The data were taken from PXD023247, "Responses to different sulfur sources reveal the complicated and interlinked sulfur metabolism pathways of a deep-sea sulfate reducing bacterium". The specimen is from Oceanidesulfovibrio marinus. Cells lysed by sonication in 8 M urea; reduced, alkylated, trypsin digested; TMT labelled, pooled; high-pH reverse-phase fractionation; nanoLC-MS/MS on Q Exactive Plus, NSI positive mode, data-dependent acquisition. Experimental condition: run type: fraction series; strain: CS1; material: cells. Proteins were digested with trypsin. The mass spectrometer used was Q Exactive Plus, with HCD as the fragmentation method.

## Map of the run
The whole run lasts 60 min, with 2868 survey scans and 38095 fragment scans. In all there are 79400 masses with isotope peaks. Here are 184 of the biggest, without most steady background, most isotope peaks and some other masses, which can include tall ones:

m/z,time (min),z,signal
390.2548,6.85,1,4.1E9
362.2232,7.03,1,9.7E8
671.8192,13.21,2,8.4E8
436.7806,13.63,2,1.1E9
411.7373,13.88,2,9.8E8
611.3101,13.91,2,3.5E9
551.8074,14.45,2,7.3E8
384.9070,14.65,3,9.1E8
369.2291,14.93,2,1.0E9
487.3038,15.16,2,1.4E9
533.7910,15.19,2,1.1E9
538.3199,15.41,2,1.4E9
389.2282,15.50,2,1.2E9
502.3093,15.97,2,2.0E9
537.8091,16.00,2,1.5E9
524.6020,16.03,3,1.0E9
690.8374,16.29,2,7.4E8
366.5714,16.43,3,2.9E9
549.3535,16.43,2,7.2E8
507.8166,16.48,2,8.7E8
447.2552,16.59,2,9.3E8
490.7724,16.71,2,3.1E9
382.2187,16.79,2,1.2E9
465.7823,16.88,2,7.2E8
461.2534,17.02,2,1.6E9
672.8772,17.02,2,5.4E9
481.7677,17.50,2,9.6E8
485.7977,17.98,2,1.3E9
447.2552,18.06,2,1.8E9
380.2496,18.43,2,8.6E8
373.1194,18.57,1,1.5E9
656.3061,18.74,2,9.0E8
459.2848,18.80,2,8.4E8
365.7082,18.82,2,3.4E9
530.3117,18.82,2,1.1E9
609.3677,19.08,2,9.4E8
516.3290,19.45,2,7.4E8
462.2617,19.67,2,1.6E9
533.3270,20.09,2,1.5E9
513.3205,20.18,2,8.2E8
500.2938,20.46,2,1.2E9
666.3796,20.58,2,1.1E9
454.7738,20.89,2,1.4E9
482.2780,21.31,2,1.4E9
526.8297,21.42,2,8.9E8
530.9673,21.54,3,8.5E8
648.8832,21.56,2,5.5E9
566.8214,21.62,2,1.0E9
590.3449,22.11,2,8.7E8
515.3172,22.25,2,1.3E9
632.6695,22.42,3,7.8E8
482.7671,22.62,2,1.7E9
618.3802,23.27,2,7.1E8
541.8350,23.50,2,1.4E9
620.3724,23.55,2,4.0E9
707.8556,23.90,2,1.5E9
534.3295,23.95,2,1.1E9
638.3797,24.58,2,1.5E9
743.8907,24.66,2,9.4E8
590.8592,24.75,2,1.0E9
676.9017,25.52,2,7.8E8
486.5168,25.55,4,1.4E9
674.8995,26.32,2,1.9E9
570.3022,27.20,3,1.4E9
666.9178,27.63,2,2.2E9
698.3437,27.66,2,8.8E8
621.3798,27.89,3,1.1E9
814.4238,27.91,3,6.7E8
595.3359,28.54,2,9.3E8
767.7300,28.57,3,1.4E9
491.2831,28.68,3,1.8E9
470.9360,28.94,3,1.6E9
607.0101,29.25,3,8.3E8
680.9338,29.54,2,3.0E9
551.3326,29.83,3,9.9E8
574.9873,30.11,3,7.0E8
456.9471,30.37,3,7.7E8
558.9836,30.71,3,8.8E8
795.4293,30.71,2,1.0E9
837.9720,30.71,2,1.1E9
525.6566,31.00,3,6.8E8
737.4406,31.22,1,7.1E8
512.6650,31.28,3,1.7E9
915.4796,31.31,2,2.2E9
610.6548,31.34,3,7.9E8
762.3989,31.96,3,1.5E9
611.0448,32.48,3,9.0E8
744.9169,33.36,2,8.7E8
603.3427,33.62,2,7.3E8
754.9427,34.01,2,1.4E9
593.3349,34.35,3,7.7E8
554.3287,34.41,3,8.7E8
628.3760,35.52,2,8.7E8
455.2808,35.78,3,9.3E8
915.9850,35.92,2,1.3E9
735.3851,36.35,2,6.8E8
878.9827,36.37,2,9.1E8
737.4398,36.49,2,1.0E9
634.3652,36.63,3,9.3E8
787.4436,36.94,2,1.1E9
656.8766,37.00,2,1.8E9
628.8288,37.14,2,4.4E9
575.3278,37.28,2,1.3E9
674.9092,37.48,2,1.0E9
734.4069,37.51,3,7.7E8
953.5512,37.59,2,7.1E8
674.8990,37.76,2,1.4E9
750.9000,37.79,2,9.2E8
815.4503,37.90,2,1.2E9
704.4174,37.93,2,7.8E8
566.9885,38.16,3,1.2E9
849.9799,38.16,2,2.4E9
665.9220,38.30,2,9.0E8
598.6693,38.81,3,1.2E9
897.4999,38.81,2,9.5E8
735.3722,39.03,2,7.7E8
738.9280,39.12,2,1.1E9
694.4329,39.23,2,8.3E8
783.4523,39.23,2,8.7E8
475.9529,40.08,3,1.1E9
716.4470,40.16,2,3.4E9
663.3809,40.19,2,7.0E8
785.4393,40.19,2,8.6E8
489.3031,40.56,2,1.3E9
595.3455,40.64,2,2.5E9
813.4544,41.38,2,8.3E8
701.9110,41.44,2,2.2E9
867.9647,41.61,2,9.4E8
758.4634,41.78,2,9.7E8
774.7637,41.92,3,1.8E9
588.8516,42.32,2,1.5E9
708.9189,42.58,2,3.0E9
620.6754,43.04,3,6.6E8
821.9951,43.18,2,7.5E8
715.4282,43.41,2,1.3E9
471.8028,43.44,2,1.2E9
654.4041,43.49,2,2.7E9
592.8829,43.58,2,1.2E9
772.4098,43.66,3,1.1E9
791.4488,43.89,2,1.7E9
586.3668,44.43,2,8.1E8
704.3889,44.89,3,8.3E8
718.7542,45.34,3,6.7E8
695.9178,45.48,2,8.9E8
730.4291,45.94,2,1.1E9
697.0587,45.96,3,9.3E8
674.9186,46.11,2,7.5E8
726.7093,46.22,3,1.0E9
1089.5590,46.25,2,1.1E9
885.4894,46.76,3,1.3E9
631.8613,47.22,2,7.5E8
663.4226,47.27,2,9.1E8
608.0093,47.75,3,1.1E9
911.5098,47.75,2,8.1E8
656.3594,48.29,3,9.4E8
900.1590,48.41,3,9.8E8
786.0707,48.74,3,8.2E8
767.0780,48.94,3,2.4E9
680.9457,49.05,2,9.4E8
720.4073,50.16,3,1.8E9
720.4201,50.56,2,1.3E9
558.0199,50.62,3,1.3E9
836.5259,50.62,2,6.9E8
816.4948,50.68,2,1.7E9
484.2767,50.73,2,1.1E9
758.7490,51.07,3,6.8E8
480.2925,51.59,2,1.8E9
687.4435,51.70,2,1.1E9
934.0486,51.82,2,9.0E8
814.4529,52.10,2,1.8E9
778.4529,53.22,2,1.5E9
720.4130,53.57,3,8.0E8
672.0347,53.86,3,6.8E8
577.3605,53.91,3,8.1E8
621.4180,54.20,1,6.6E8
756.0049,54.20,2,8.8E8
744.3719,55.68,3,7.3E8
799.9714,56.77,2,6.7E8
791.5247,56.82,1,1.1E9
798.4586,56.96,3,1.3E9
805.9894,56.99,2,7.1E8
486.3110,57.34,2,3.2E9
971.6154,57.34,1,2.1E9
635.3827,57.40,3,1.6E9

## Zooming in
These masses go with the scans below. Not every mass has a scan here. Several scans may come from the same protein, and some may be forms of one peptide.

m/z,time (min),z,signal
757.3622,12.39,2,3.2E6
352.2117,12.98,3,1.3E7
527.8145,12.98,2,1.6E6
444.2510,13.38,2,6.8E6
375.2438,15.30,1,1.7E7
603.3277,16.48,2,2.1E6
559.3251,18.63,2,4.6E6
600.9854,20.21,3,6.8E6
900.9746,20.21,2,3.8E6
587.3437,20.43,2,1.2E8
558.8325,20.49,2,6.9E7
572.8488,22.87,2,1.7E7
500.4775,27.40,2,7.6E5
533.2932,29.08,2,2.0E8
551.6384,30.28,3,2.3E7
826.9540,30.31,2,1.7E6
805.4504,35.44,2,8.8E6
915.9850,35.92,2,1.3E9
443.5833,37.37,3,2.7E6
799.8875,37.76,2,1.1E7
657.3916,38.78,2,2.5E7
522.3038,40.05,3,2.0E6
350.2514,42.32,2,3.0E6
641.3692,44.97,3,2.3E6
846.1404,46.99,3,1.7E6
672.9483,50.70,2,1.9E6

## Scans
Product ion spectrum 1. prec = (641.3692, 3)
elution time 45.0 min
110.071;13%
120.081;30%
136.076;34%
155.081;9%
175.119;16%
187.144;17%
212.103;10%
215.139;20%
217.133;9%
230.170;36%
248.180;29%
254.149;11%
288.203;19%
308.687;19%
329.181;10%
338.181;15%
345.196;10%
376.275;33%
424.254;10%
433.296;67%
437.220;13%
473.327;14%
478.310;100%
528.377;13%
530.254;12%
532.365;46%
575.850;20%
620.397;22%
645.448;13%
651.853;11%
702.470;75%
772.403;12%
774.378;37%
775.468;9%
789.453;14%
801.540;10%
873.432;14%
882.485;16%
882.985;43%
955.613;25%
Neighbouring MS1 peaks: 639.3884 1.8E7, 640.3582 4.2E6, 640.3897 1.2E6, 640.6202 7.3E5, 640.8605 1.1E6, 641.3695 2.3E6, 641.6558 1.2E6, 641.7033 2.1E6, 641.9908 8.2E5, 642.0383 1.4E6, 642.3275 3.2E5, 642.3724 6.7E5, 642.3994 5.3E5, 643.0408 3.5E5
What each peak is: 120.081 (F immonium), 230.170 (whole tag), 345.196 (b1+), 376.275 (y1+), 575.850 (y7++), 620.397 (y3+), 651.853 (b10++), 772.403 (b6+), 789.453 (y12++)
Assignment: (tmt)-DGGALEQFVRPFK(tmt)
ID confidence: 0.90
Competing matches: n/a
Source protein: TIGR01777 family protein (E8L03_17015, A0ABX6NIP3)

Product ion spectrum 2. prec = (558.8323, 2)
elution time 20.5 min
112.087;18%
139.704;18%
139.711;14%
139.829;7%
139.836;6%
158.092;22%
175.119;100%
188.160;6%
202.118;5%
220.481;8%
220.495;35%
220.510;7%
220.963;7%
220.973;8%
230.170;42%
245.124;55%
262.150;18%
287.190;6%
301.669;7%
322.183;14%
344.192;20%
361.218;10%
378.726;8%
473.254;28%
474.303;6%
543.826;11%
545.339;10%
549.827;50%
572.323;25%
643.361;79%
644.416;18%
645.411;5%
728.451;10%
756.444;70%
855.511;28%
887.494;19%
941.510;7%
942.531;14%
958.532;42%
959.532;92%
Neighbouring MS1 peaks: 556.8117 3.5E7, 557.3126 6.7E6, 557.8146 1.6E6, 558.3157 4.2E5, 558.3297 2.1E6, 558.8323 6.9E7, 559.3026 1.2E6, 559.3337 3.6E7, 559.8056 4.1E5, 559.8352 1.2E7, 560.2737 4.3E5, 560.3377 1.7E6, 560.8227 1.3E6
What each peak is: 112.087 (R-NH3 immonium), 158.092 (y1-NH3+), 175.119 (y1+), 230.170 (whole tag), 245.124 (y2-NH3+), 262.150 (y2+), 287.190 (b1+), 344.192 (y3-NH3+), 361.218 (y3+), 473.254 (b3+), 474.303 (y4+), 545.339 (y5+), 549.827 (p-H2O++), 572.323 (b4+), 643.361 (b5+), 728.451 (a6+), 756.444 (b6+), 855.511 (b7+)
Assignment: (tmt)-GGEVAIVSR
ID confidence: 0.99
Competing matches: n/a
Source protein: TIGR01777 family protein (E8L03_17015, A0ABX6NIP3)

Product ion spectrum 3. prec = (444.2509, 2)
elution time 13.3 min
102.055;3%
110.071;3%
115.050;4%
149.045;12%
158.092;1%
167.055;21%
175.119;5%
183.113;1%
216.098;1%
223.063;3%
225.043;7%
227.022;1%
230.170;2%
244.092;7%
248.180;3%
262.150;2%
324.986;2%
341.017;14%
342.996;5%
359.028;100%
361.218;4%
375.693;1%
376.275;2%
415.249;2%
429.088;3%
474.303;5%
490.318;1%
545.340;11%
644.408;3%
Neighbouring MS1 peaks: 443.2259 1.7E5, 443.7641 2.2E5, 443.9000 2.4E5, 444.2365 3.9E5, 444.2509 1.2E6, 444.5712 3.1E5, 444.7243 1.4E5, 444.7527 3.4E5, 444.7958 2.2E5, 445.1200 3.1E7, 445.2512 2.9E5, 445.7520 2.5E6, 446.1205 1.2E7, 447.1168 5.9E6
Relative to scan 2, the neutral mass is about 229.16 Da lighter. Shared peaks include that scan's y1+, y2+, y3+, y4+ and y5+. Shifted by that mass: that scan's b3+ to 244.092.
What each peak is: 102.055 (E immonium), 115.050 (b2+), 158.092 (y1-NH3+), 175.119 (y1+), 216.098 (a3+), 244.092 (b3+), 262.150 (y2+), 361.218 (y3+), 474.303 (y4+), 545.340 (y5+), 644.408 (y6+)
Assignment: GGEVAIVSR
ID confidence: 0.99
Competing matches: n/a
Source protein: TIGR01777 family protein (E8L03_17015, A0ABX6NIP3)

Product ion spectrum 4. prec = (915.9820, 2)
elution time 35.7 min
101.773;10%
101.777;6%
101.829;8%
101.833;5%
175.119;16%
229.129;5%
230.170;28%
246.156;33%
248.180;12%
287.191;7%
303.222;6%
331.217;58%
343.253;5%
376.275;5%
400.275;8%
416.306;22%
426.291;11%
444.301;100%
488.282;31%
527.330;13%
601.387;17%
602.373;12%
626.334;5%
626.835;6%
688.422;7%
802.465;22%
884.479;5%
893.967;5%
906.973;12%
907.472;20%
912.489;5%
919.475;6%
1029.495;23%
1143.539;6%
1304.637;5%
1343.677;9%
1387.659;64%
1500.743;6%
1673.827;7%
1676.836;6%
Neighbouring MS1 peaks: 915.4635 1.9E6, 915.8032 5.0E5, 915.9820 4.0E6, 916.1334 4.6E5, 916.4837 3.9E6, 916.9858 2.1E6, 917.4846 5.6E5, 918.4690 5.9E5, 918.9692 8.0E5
What each peak is: 175.119 (y1+), 230.170 (whole tag), 343.253 (b1+), 416.306 (a2+), 426.291 (b2-H2O+), 444.301 (b2+), 527.330 (y5+), 906.973 (p-H2O++), 907.472 (p-NH3++), 912.489 (y9+), 919.475 (b7+), 1304.637 (b11+), 1387.659 (y14+)
Assignment: (tmt)-ITAMTGDGVNDAPALR
ID confidence: 0.65
Competing matches: something unlisted [0.35]
Source protein: Cation-transporting P-type ATPase (DQK91_12815, A0A6P1ZFU5), if the peptide is right

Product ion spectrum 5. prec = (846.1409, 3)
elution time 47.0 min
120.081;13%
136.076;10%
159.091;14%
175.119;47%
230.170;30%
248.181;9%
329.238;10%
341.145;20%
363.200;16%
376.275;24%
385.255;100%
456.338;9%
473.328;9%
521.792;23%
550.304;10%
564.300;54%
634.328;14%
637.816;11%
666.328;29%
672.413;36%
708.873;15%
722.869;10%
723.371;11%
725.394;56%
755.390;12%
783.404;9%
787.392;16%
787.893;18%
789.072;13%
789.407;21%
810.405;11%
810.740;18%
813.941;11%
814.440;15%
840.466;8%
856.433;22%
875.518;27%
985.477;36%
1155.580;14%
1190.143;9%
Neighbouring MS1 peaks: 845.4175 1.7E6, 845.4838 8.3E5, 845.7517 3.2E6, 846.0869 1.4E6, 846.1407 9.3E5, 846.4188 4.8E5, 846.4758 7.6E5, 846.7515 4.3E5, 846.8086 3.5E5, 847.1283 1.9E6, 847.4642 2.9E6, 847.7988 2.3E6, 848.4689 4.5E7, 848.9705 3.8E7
What each peak is: none
Assignment: no reliable match

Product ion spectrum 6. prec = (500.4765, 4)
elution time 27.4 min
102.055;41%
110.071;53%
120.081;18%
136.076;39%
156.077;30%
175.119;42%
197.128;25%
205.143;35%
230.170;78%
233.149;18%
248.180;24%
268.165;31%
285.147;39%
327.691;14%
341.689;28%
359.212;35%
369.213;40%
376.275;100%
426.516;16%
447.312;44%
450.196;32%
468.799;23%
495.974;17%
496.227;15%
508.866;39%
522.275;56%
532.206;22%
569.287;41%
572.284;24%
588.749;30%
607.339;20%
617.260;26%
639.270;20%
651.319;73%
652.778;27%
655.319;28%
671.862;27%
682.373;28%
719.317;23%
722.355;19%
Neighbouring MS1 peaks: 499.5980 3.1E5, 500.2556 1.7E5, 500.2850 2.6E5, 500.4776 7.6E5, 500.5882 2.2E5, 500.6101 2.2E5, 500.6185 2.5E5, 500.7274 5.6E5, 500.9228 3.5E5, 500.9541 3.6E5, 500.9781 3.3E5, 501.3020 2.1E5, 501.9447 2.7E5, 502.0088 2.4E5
What each peak is: 102.055 (E immonium), 136.076 (Y immonium), 230.170 (whole tag), 359.212 (b1+), 376.275 (y1+), 447.312 (y2+), 495.974 (p-H2O++++), 496.227 (p-H2O++++ 13C), 522.275 (b2+), 532.206 (y6++), 588.749 (y7++), 607.339 (y3+), 639.270 (y8++), 651.319 (b3+), 722.355 (b4+)
Assignment: (tmt)-EYEATLEEC(cam)C(cam)AK(tmt) plus a calcium ion in place of two protons (+37.947 Da), site not determined
ID confidence: 0.90
Competing matches: n/a
Source protein: Albumin (ALB, P02769, Bos taurus), a common contaminant

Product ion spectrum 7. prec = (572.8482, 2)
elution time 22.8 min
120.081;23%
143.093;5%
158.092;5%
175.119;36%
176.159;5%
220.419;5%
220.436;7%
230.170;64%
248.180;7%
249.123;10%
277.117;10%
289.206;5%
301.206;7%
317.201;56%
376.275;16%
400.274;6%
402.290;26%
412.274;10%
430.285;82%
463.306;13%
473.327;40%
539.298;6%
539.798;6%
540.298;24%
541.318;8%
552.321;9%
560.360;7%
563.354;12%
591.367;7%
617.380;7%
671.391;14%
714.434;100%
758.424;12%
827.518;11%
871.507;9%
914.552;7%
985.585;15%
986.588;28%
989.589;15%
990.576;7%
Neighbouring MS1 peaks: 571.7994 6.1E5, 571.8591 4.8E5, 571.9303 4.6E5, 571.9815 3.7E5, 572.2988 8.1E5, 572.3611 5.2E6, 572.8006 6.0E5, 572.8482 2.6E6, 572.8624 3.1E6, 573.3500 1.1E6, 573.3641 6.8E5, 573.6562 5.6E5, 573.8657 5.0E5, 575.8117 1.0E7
What each peak is: 158.092 (y1-NH3+), 175.119 (y1+), 230.170 (whole tag), 301.206 (b1+), 400.274 (b2+), 758.424 (b5+), 871.507 (b6+)
Assignment: (tmt)-AVQTELVR
ID confidence: 0.90
Competing matches: n/a
Source protein: Peptidoglycan-binding protein (E8L03_08185, A0ABX6NGM5)

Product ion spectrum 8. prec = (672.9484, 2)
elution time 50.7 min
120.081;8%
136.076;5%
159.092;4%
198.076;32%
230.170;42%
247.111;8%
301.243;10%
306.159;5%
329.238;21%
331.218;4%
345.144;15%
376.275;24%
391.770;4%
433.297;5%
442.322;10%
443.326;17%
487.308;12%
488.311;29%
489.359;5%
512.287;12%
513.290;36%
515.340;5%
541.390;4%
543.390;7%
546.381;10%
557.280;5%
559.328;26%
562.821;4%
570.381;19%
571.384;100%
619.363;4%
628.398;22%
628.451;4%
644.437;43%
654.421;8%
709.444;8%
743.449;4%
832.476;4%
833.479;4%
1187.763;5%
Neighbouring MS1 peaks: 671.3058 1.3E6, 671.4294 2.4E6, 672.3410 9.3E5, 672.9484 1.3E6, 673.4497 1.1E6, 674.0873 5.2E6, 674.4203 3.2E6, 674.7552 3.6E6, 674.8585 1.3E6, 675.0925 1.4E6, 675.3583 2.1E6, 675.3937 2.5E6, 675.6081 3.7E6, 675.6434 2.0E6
What each peak is: 230.170 (whole tag), 331.218 (b1+), 376.275 (y1+), 489.359 (y2+), 515.340 (b3+), 743.449 (b5+)
Assignment: (tmt)-TALVELLK(tmt)
ID confidence: 0.70
Competing matches: something unlisted [0.30]
Source protein: Albumin (ALB, P02769, Bos taurus), a common contaminant, if the peptide is right

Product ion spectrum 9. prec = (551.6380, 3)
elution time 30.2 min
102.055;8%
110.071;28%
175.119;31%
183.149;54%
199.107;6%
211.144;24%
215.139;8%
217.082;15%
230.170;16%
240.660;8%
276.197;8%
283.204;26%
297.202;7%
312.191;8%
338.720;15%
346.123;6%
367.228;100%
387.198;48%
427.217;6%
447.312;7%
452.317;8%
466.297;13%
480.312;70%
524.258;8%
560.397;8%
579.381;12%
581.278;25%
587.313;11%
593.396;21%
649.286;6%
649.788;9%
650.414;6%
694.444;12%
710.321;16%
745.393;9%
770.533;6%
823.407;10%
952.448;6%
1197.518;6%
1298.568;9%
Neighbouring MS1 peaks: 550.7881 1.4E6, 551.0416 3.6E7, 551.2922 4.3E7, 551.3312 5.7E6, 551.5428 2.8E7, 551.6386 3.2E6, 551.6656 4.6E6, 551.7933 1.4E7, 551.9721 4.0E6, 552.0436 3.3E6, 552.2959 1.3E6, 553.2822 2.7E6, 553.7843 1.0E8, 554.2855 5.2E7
What each peak is: 102.055 (E immonium), 110.071 (H immonium), 175.119 (y1+), 230.170 (whole tag), 367.228 (b1+), 466.297 (b2+), 579.381 (b3+), 587.313 (y5+)
Assignment: (tmt)-HVIIEMNPDTVR
ID confidence: 0.90
Competing matches: n/a
Source protein: Potassium transporter KefB (E8L03_20245, A0ABX6NKB2)
Likely also present: (tmt)-HIITPLTDEELEGHPDR [z=4] - 387.198 (y3+), 480.312 (b2+), 524.258 (y4+), 581.278 (y5+), 593.396 (b3+), 694.444 (b4+), 710.321 (y6+), 823.407 (y7+), 952.448 (y8+)

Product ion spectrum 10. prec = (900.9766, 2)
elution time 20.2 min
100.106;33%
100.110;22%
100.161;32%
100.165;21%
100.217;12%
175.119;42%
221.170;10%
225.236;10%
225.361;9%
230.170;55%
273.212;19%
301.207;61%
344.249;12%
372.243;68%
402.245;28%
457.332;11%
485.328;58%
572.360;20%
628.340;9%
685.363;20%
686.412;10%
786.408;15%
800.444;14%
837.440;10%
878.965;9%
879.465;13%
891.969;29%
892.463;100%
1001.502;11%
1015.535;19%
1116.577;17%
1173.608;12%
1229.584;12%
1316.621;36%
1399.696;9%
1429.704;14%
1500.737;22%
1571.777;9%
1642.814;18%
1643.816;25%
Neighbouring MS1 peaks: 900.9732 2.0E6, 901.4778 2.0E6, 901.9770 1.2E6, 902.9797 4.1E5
What each peak is: 175.119 (y1+), 230.170 (whole tag), 273.212 (a1+), 301.207 (b1+), 344.249 (a2+), 372.243 (b2+), 402.245 (y3+), 457.332 (a3+), 485.328 (b3+), 572.360 (b4+), 628.340 (y5+), 685.363 (y6+), 786.408 (y7+), 800.444 (b6+), 891.969 (p-H2O++), 892.463 (p-NH3++), 1001.502 (y9+), 1015.535 (b8+), 1116.577 (b9+), 1173.608 (b10+), 1229.584 (y11+), 1316.621 (y12+), 1399.696 (b12+), 1429.704 (y13+), 1500.737 (y14+)
Assignment: (tmt)-AALSNNSQTGPENLR
ID confidence: 0.99
Competing matches: n/a
Source protein: HAD-IIA family hydrolase (E8L03_12150, A0ABX6NJ20)

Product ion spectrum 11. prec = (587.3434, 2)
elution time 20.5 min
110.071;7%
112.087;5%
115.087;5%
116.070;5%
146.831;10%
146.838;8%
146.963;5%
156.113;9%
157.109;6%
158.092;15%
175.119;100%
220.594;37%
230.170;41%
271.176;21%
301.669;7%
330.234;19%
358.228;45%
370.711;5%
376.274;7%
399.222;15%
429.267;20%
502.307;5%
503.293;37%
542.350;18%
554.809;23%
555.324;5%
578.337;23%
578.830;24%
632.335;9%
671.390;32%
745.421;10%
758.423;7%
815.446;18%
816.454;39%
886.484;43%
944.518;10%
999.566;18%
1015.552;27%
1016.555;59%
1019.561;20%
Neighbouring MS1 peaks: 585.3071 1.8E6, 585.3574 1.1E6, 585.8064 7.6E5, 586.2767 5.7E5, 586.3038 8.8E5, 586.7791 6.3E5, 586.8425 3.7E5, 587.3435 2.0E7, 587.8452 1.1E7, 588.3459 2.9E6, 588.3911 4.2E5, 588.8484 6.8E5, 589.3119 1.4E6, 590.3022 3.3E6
What each peak is: 112.087 (R-NH3 immonium), 157.109 (y1-H2O+), 158.092 (y1-NH3+), 175.119 (y1+), 230.170 (whole tag), 271.176 (y2-NH3+), 330.234 (a1+), 358.228 (b1+), 429.267 (b2+), 503.293 (y5+), 542.350 (b3+), 578.337 (p-H2O++), 578.830 (p-NH3++), 632.335 (y6+), 671.390 (b4+), 745.421 (y7+), 758.423 (b5+), 815.446 (b6+), 816.454 (y8+), 886.484 (b7+), 999.566 (b8+)
Assignment: (tmt)-QALESGALR
ID confidence: 0.99
Competing matches: n/a
Source protein: TIGR01777 family protein (E8L03_17015, A0ABX6NIP3)

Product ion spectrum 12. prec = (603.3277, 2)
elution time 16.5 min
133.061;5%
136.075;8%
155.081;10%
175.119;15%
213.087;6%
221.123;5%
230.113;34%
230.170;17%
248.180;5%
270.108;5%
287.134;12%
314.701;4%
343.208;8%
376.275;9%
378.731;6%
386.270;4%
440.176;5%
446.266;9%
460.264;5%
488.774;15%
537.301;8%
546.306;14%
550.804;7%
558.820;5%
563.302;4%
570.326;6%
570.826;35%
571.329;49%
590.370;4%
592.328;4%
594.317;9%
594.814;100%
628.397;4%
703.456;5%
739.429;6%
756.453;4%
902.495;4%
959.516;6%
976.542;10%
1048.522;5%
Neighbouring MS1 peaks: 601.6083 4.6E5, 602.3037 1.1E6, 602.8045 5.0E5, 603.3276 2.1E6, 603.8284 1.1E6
What each peak is: 133.061 (y1+), 136.075 (Y immonium), 155.081 (int. GP), 213.087 (y2-NH3+), 230.113 (y2+), 230.170 (whole tag), 270.108 (y3-NH3+), 287.134 (y3+), 378.731 (b4++), 386.270 (b1+), 460.264 (b5++), 488.774 (b6++), 537.301 (b7++), 594.317 (p-H2O++), 594.814 (p-NH3++), 628.397 (b3+), 739.429 (b4-NH3+), 756.453 (b4+), 902.495 (b5-NH3+), 959.516 (b6-NH3+), 976.542 (b6+)
Assignment: (tmt)-RLEQYGPN
ID confidence: 0.99
Competing matches: n/a
Source protein: Cation-transporting P-type ATPase (DQK91_12815, A0A6P1ZFU5)

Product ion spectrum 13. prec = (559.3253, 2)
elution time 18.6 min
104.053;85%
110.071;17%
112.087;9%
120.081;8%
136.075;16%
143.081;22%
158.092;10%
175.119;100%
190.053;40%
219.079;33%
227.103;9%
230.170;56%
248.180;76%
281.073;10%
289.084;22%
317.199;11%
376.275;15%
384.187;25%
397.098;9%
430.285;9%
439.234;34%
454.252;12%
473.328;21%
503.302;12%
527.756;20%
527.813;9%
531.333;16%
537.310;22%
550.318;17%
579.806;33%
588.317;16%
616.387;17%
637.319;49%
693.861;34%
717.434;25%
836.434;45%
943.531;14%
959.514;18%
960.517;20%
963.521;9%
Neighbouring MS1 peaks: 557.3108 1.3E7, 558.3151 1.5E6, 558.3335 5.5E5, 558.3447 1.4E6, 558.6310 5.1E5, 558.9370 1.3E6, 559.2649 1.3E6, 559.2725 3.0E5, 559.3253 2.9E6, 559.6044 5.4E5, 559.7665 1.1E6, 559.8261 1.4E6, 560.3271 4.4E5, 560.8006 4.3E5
What each peak is: 112.087 (R-NH3 immonium), 158.092 (y1-NH3+), 175.119 (y1+), 230.170 (whole tag), 317.199 (b1+), 384.187 (y3-NH3+), 503.302 (b3+), 550.318 (p-H2O++), 616.387 (b4+), 717.434 (b5+), 943.531 (b7+)
Assignment: (tmt)-SSVLTPER
ID confidence: 0.98
Competing matches: n/a
Source protein: Peptidoglycan-binding protein (E8L03_08185, A0ABX6NGM5)

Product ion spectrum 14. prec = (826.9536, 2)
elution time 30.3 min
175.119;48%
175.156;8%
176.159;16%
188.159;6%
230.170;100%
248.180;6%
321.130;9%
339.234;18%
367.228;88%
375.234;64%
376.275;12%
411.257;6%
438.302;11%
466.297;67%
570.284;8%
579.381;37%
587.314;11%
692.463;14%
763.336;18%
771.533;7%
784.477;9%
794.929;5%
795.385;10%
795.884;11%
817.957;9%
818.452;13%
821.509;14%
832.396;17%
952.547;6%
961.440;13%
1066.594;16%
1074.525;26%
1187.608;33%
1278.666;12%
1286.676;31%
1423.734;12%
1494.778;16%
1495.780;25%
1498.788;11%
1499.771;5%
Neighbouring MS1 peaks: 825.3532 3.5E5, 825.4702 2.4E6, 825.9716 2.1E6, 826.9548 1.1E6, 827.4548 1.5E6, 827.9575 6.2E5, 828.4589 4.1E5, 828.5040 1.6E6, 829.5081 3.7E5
Same neutral mass as scan 9, in a different charge state and at about the same time. The peaks in common include that scan's b1+, b2+, b3+, y1+ and y5+.
What each peak is: 175.119 (y1+), 230.170 (whole tag), 339.234 (a1+), 367.228 (b1+), 375.234 (y3+), 438.302 (a2+), 466.297 (b2+), 570.284 (y5-NH3+), 579.381 (b3+), 587.314 (y5+), 692.463 (b4+), 821.509 (b5+), 832.396 (y7+), 952.547 (b6+), 961.440 (y8+), 1066.594 (b7+), 1074.525 (y9+), 1187.608 (y10+), 1278.666 (b9+), 1286.676 (y11+)
Assignment: (tmt)-HVIIEMNPDTVR
ID confidence: 0.99
Competing matches: n/a
Source protein: Potassium transporter KefB (E8L03_20245, A0ABX6NKB2)

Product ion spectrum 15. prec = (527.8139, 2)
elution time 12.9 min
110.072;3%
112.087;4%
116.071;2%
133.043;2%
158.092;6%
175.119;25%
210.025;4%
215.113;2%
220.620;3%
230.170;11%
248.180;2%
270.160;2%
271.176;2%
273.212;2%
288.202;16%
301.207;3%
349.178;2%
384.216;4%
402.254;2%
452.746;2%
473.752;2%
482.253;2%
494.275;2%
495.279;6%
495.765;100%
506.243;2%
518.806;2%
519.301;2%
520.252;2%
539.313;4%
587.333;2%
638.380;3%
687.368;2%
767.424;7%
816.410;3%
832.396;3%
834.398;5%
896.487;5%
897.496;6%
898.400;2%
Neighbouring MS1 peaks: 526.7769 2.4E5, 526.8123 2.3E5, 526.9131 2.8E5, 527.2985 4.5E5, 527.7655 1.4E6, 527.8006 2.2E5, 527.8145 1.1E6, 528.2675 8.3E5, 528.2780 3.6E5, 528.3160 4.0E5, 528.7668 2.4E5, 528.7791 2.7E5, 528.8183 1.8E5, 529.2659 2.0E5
What each peak is: 110.072 (H immonium), 112.087 (R-NH3 immonium), 158.092 (y1-NH3+), 175.119 (y1+), 230.170 (whole tag), 271.176 (y2-NH3+), 288.202 (y2+), 384.216 (b5++), 402.254 (b2+), 518.806 (p-H2O++), 519.301 (p-NH3++), 539.313 (b3+), 638.380 (b4+), 767.424 (b5+)
Assignment: (tmt)-TAHVELR
ID confidence: 0.95
Competing matches: n/a
Source protein: Beta-barrel porin 2 (E8L03_20175, A0ABX6NK90)

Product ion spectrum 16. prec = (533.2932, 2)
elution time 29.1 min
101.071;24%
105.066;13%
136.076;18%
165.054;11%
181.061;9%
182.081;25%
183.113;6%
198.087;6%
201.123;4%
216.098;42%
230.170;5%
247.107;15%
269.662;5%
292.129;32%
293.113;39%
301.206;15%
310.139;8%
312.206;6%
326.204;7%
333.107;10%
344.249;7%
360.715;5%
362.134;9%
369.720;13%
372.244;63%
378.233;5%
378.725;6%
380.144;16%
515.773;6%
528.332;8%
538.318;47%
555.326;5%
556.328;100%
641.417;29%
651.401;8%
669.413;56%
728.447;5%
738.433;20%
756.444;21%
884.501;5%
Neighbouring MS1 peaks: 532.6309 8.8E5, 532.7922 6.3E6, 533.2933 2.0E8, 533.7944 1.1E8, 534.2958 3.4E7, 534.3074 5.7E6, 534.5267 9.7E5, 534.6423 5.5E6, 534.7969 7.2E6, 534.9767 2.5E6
What each peak is: none
Assignment: unknown

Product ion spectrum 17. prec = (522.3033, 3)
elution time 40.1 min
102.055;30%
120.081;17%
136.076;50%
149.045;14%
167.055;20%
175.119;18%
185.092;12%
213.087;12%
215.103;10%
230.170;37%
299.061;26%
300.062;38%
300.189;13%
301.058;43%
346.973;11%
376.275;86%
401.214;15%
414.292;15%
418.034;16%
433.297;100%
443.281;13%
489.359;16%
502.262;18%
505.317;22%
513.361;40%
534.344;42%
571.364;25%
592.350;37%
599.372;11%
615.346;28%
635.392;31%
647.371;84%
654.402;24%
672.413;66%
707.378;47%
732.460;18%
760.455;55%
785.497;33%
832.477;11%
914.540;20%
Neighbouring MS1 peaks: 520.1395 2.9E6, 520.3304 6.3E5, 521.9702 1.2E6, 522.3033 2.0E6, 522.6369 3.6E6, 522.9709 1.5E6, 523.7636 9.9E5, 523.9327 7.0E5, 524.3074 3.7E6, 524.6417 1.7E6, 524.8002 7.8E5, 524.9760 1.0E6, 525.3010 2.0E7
What each peak is: 102.055 (E immonium), 136.076 (Y immonium), 175.119 (y1+), 230.170 (whole tag), 401.214 (y3+), 414.292 (b2+), 502.262 (y4+), 513.361 (b3+), 615.346 (y5+), 832.477 (b6-H2O+)
Assignment: (tmt)-ALVYSSVLTPER picked at isotope +1
ID confidence: 0.80
Competing matches: something unlisted [0.20]
Source protein: Peptidoglycan-binding protein (E8L03_08185, A0ABX6NGM5), if the peptide is right

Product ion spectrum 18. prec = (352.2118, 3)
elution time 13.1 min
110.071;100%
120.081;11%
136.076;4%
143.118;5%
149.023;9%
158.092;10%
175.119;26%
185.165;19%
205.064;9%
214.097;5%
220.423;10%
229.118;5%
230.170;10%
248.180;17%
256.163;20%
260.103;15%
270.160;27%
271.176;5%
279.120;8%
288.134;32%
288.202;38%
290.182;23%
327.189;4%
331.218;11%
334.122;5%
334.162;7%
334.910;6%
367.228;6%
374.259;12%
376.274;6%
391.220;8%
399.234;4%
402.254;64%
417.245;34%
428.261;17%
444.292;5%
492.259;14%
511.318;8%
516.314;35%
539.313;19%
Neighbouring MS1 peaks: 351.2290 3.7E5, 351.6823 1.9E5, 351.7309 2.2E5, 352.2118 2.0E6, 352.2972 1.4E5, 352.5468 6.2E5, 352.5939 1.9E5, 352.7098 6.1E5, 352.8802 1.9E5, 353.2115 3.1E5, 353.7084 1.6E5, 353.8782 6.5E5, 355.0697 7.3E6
The same neutral mass as scan 15, in a different charge state and at about the same time. Recurring here: scan 15's b2+, b3+, y1+ and y2+.
What each peak is: 110.071 (H immonium), 158.092 (y1-NH3+), 175.119 (y1+), 229.118 (int. VE), 230.170 (whole tag), 270.160 (b3++), 271.176 (y2-NH3+), 288.202 (y2+), 327.189 (y5++), 331.218 (b1+), 374.259 (a2+), 399.234 (y3-H2O+), 402.254 (b2+), 417.245 (y3+), 511.318 (a3+), 516.314 (y4+), 539.313 (b3+)
Assignment: (tmt)-TAHVELR
ID confidence: 0.99
Competing matches: n/a
Source protein: Beta-barrel porin 2 (E8L03_20175, A0ABX6NK90)

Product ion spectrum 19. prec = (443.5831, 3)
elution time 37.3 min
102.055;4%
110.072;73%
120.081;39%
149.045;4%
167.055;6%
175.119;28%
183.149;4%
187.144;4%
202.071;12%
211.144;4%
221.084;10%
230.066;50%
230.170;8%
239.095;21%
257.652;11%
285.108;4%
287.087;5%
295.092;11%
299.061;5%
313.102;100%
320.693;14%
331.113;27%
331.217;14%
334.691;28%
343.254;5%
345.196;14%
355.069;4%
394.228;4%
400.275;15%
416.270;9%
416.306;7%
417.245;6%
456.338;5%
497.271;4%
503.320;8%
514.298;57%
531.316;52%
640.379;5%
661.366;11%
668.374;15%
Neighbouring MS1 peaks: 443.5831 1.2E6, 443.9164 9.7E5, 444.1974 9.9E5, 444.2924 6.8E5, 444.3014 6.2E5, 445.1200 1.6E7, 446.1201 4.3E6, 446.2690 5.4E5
What each peak is: 102.055 (E immonium), 110.072 (H immonium), 120.081 (F immonium), 175.119 (y1+), 183.149 (int. PL-CO), 211.144 (int. PL), 230.170 (whole tag), 257.652 (y4++), 334.691 (b4++), 343.254 (b1+), 400.275 (b2+), 417.245 (y3+), 497.271 (y4-NH3+), 503.320 (a3+), 514.298 (y4+), 531.316 (b3+), 640.379 (a4+), 661.366 (y5+), 668.374 (b4+)
Assignment: (tmt)-LGMHFPLER
ID confidence: 0.99
Competing matches: n/a
Source protein: HAD-IIA family hydrolase (E8L03_12150, A0ABX6NJ20)

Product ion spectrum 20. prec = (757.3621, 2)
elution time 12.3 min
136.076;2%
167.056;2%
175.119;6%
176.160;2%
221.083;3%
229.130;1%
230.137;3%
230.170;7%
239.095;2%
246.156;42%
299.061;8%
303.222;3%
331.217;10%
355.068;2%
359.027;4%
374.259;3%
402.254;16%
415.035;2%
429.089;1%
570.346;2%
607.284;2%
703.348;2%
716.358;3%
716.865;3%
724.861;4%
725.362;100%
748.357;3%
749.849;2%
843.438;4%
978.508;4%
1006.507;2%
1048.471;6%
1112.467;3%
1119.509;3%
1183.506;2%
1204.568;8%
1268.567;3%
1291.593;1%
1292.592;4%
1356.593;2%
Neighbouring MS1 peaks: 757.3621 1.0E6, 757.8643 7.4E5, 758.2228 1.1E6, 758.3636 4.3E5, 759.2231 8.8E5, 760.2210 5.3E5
What each peak is: 136.076 (Y immonium), 175.119 (y1+), 229.130 (y2-NH3+), 230.170 (whole tag), 246.156 (y2+), 303.222 (a1+), 331.217 (b1+), 374.259 (a2+), 402.254 (b2+), 570.346 (b4+), 607.284 (y5-CH4SO+), 725.362 (p-CH4SO++), 748.357 (p-H2O++), 843.438 (b7+), 978.508 (a8+), 1006.507 (b8+), 1048.471 (y10-CH4SO+), 1112.467 (y10+), 1119.509 (y11-CH4SO+), 1183.506 (y11+), 1204.568 (b10-CH4SO+), 1268.567 (b10+)
Assignment: (tmt)-TAPAGSEYM(ox)DAR
ID confidence: 0.99
Competing matches: n/a
Source protein: SLH domain-containing protein (DQK91_11995, A0A6P1ZGI0)

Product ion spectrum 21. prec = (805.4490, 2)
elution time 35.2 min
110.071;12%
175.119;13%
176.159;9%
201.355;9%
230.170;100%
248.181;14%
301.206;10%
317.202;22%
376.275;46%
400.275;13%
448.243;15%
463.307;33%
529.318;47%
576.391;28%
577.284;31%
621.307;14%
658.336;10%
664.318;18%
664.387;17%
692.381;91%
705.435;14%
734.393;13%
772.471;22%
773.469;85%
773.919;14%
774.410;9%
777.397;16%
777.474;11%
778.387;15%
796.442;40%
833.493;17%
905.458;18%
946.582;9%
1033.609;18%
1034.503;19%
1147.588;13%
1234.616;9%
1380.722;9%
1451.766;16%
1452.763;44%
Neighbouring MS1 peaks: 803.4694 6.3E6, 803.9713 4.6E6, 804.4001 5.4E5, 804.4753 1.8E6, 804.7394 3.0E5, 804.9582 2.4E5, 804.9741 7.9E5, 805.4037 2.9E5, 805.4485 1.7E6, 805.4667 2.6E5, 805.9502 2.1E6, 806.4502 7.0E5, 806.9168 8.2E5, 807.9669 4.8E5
What each peak is: 230.170 (whole tag), 317.202 (b1+), 376.275 (y1+), 448.243 (b2+), 463.307 (y2+), 576.391 (y3+), 577.284 (b3+), 664.318 (b4+), 705.435 (y4+), 777.397 (b5+), 796.442 (p-H2O++), 833.493 (y5+), 905.458 (b6+), 946.582 (y6+), 1033.609 (y7+), 1034.503 (b7+), 1147.588 (b8+), 1234.616 (b9+)
Assignment: (tmt)-SMESLQELSK(tmt)
ID confidence: 0.99
Competing matches: n/a
Source protein: Cation-transporting P-type ATPase (DQK91_12815, A0A6P1ZFU5)

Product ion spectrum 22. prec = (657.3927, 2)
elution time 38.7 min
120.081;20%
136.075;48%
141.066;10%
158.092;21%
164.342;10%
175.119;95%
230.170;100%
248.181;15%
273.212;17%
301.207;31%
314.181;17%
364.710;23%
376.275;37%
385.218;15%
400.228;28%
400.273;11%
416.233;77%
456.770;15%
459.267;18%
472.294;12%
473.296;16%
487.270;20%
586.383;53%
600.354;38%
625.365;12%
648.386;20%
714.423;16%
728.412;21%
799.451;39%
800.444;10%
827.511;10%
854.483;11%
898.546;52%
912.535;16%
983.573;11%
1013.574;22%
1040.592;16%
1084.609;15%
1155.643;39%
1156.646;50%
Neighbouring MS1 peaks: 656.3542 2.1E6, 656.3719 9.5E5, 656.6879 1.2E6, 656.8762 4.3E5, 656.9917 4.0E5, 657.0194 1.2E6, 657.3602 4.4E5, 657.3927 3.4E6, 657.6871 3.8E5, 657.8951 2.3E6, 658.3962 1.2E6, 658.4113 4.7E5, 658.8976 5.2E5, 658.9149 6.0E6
What each peak is: 158.092 (y1-NH3+), 175.119 (y1+), 230.170 (whole tag), 273.212 (a1+), 301.207 (b1+), 314.181 (y3-NH3+), 385.218 (y4-NH3+), 416.233 (b2+), 487.270 (b3+), 600.354 (b4+), 648.386 (p-H2O++), 714.423 (y7+), 728.412 (b5+), 799.451 (b6+), 827.511 (y8+), 898.546 (y9+), 912.535 (b7+), 983.573 (b8+), 1013.574 (y10+), 1040.592 (b9+)
Assignment: (tmt)-ADAIQALAGVR
ID confidence: 0.99
Competing matches: n/a
Source protein: HAD-IIA family hydrolase (E8L03_12150, A0ABX6NJ20)

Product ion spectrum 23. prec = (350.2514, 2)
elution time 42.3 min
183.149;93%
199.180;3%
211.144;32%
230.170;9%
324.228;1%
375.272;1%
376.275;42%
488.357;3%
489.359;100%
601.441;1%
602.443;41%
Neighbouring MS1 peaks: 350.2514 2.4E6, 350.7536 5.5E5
What each peak is: none
Assignment: unassigned

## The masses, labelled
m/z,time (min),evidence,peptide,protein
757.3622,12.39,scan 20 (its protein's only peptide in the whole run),(tmt)-TAPAGSEYM(ox)DAR,SLH domain-containing protein (A0A6P1ZGI0) (rests on one peptide)
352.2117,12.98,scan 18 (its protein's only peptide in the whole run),(tmt)-TAHVELR,Beta-barrel porin 2 (A0ABX6NK90) (rests on one peptide)
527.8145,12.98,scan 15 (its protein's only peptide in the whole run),(tmt)-TAHVELR,Beta-barrel porin 2 (A0ABX6NK90) (rests on one peptide)
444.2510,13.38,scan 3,GGEVAIVSR,TIGR01777 family protein (A0ABX6NIP3)
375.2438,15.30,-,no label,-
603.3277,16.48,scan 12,(tmt)-RLEQYGPN,Cation-transporting P-type ATPase (A0A6P1ZFU5)
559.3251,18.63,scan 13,(tmt)-SSVLTPER,Peptidoglycan-binding protein (A0ABX6NGM5)
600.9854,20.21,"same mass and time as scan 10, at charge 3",(tmt)-AALSNNSQTGPENLR,HAD-IIA family hydrolase (A0ABX6NJ20)
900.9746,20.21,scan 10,(tmt)-AALSNNSQTGPENLR,HAD-IIA family hydrolase (A0ABX6NJ20)
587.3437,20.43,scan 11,(tmt)-QALESGALR,TIGR01777 family protein (A0ABX6NIP3)
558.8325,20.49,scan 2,(tmt)-GGEVAIVSR,TIGR01777 family protein (A0ABX6NIP3)
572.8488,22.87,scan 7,(tmt)-AVQTELVR,Peptidoglycan-binding protein (A0ABX6NGM5)
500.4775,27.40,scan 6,(tmt)-EYEATLEEC(cam)C(cam)AK(tmt) with a calcium ion in place of two protons (+37.947 Da) (unlocalised),"ALB of Bos taurus, a contaminant"
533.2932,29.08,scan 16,no label,-
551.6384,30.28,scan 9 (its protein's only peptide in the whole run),(tmt)-HVIIEMNPDTVR,Potassium transporter KefB (A0ABX6NKB2) (rests on one peptide)
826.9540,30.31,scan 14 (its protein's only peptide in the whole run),(tmt)-HVIIEMNPDTVR,Potassium transporter KefB (A0ABX6NKB2) (rests on one peptide)
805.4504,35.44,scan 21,(tmt)-SMESLQELSK(tmt),Cation-transporting P-type ATPase (A0A6P1ZFU5)
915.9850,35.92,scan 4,(tmt)-ITAMTGDGVNDAPALR (uncertain),"Cation-transporting P-type ATPase (A0A6P1ZFU5), if the peptide is right"
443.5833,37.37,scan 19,(tmt)-LGMHFPLER,HAD-IIA family hydrolase (A0ABX6NJ20)
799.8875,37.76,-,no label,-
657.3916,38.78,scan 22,(tmt)-ADAIQALAGVR,HAD-IIA family hydrolase (A0ABX6NJ20)
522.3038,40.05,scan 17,(tmt)-ALVYSSVLTPER picked at isotope +1 (uncertain),"Peptidoglycan-binding protein (A0ABX6NGM5), if the peptide is right"
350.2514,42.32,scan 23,no label,-
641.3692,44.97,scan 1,(tmt)-DGGALEQFVRPFK(tmt),TIGR01777 family protein (A0ABX6NIP3)
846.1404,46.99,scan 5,no label,-
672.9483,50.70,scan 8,(tmt)-TALVELLK(tmt) (uncertain),"ALB of Bos taurus, a contaminant, if the peptide is right"

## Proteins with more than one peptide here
- Scans 1, 2, 3 and 11: 3 peptides of TIGR01777 family protein (E8L03_17015, A0ABX6NIP3). These scans cover residues 24-32, 53-61 and 184-196 of its 313 residues.
- Scans 7 and 13: 2 peptides of Peptidoglycan-binding protein (E8L03_08185, A0ABX6NGM5). These scans cover residues 92-99 and 164-171 of its 377 residues. Scan 17 may belong here too.
- Scans 10, 19 and 22: 3 peptides of HAD-IIA family hydrolase (E8L03_12150, A0ABX6NJ20). These scans cover residues 14-24, 59-73 and 79-87 of its 281 residues.
- Scans 12 and 21: 2 peptides of Cation-transporting P-type ATPase (DQK91_12815, A0A6P1ZFU5). These scans cover residues 42-49 and 115-124 of its 900 residues. Scan 4 may belong here too.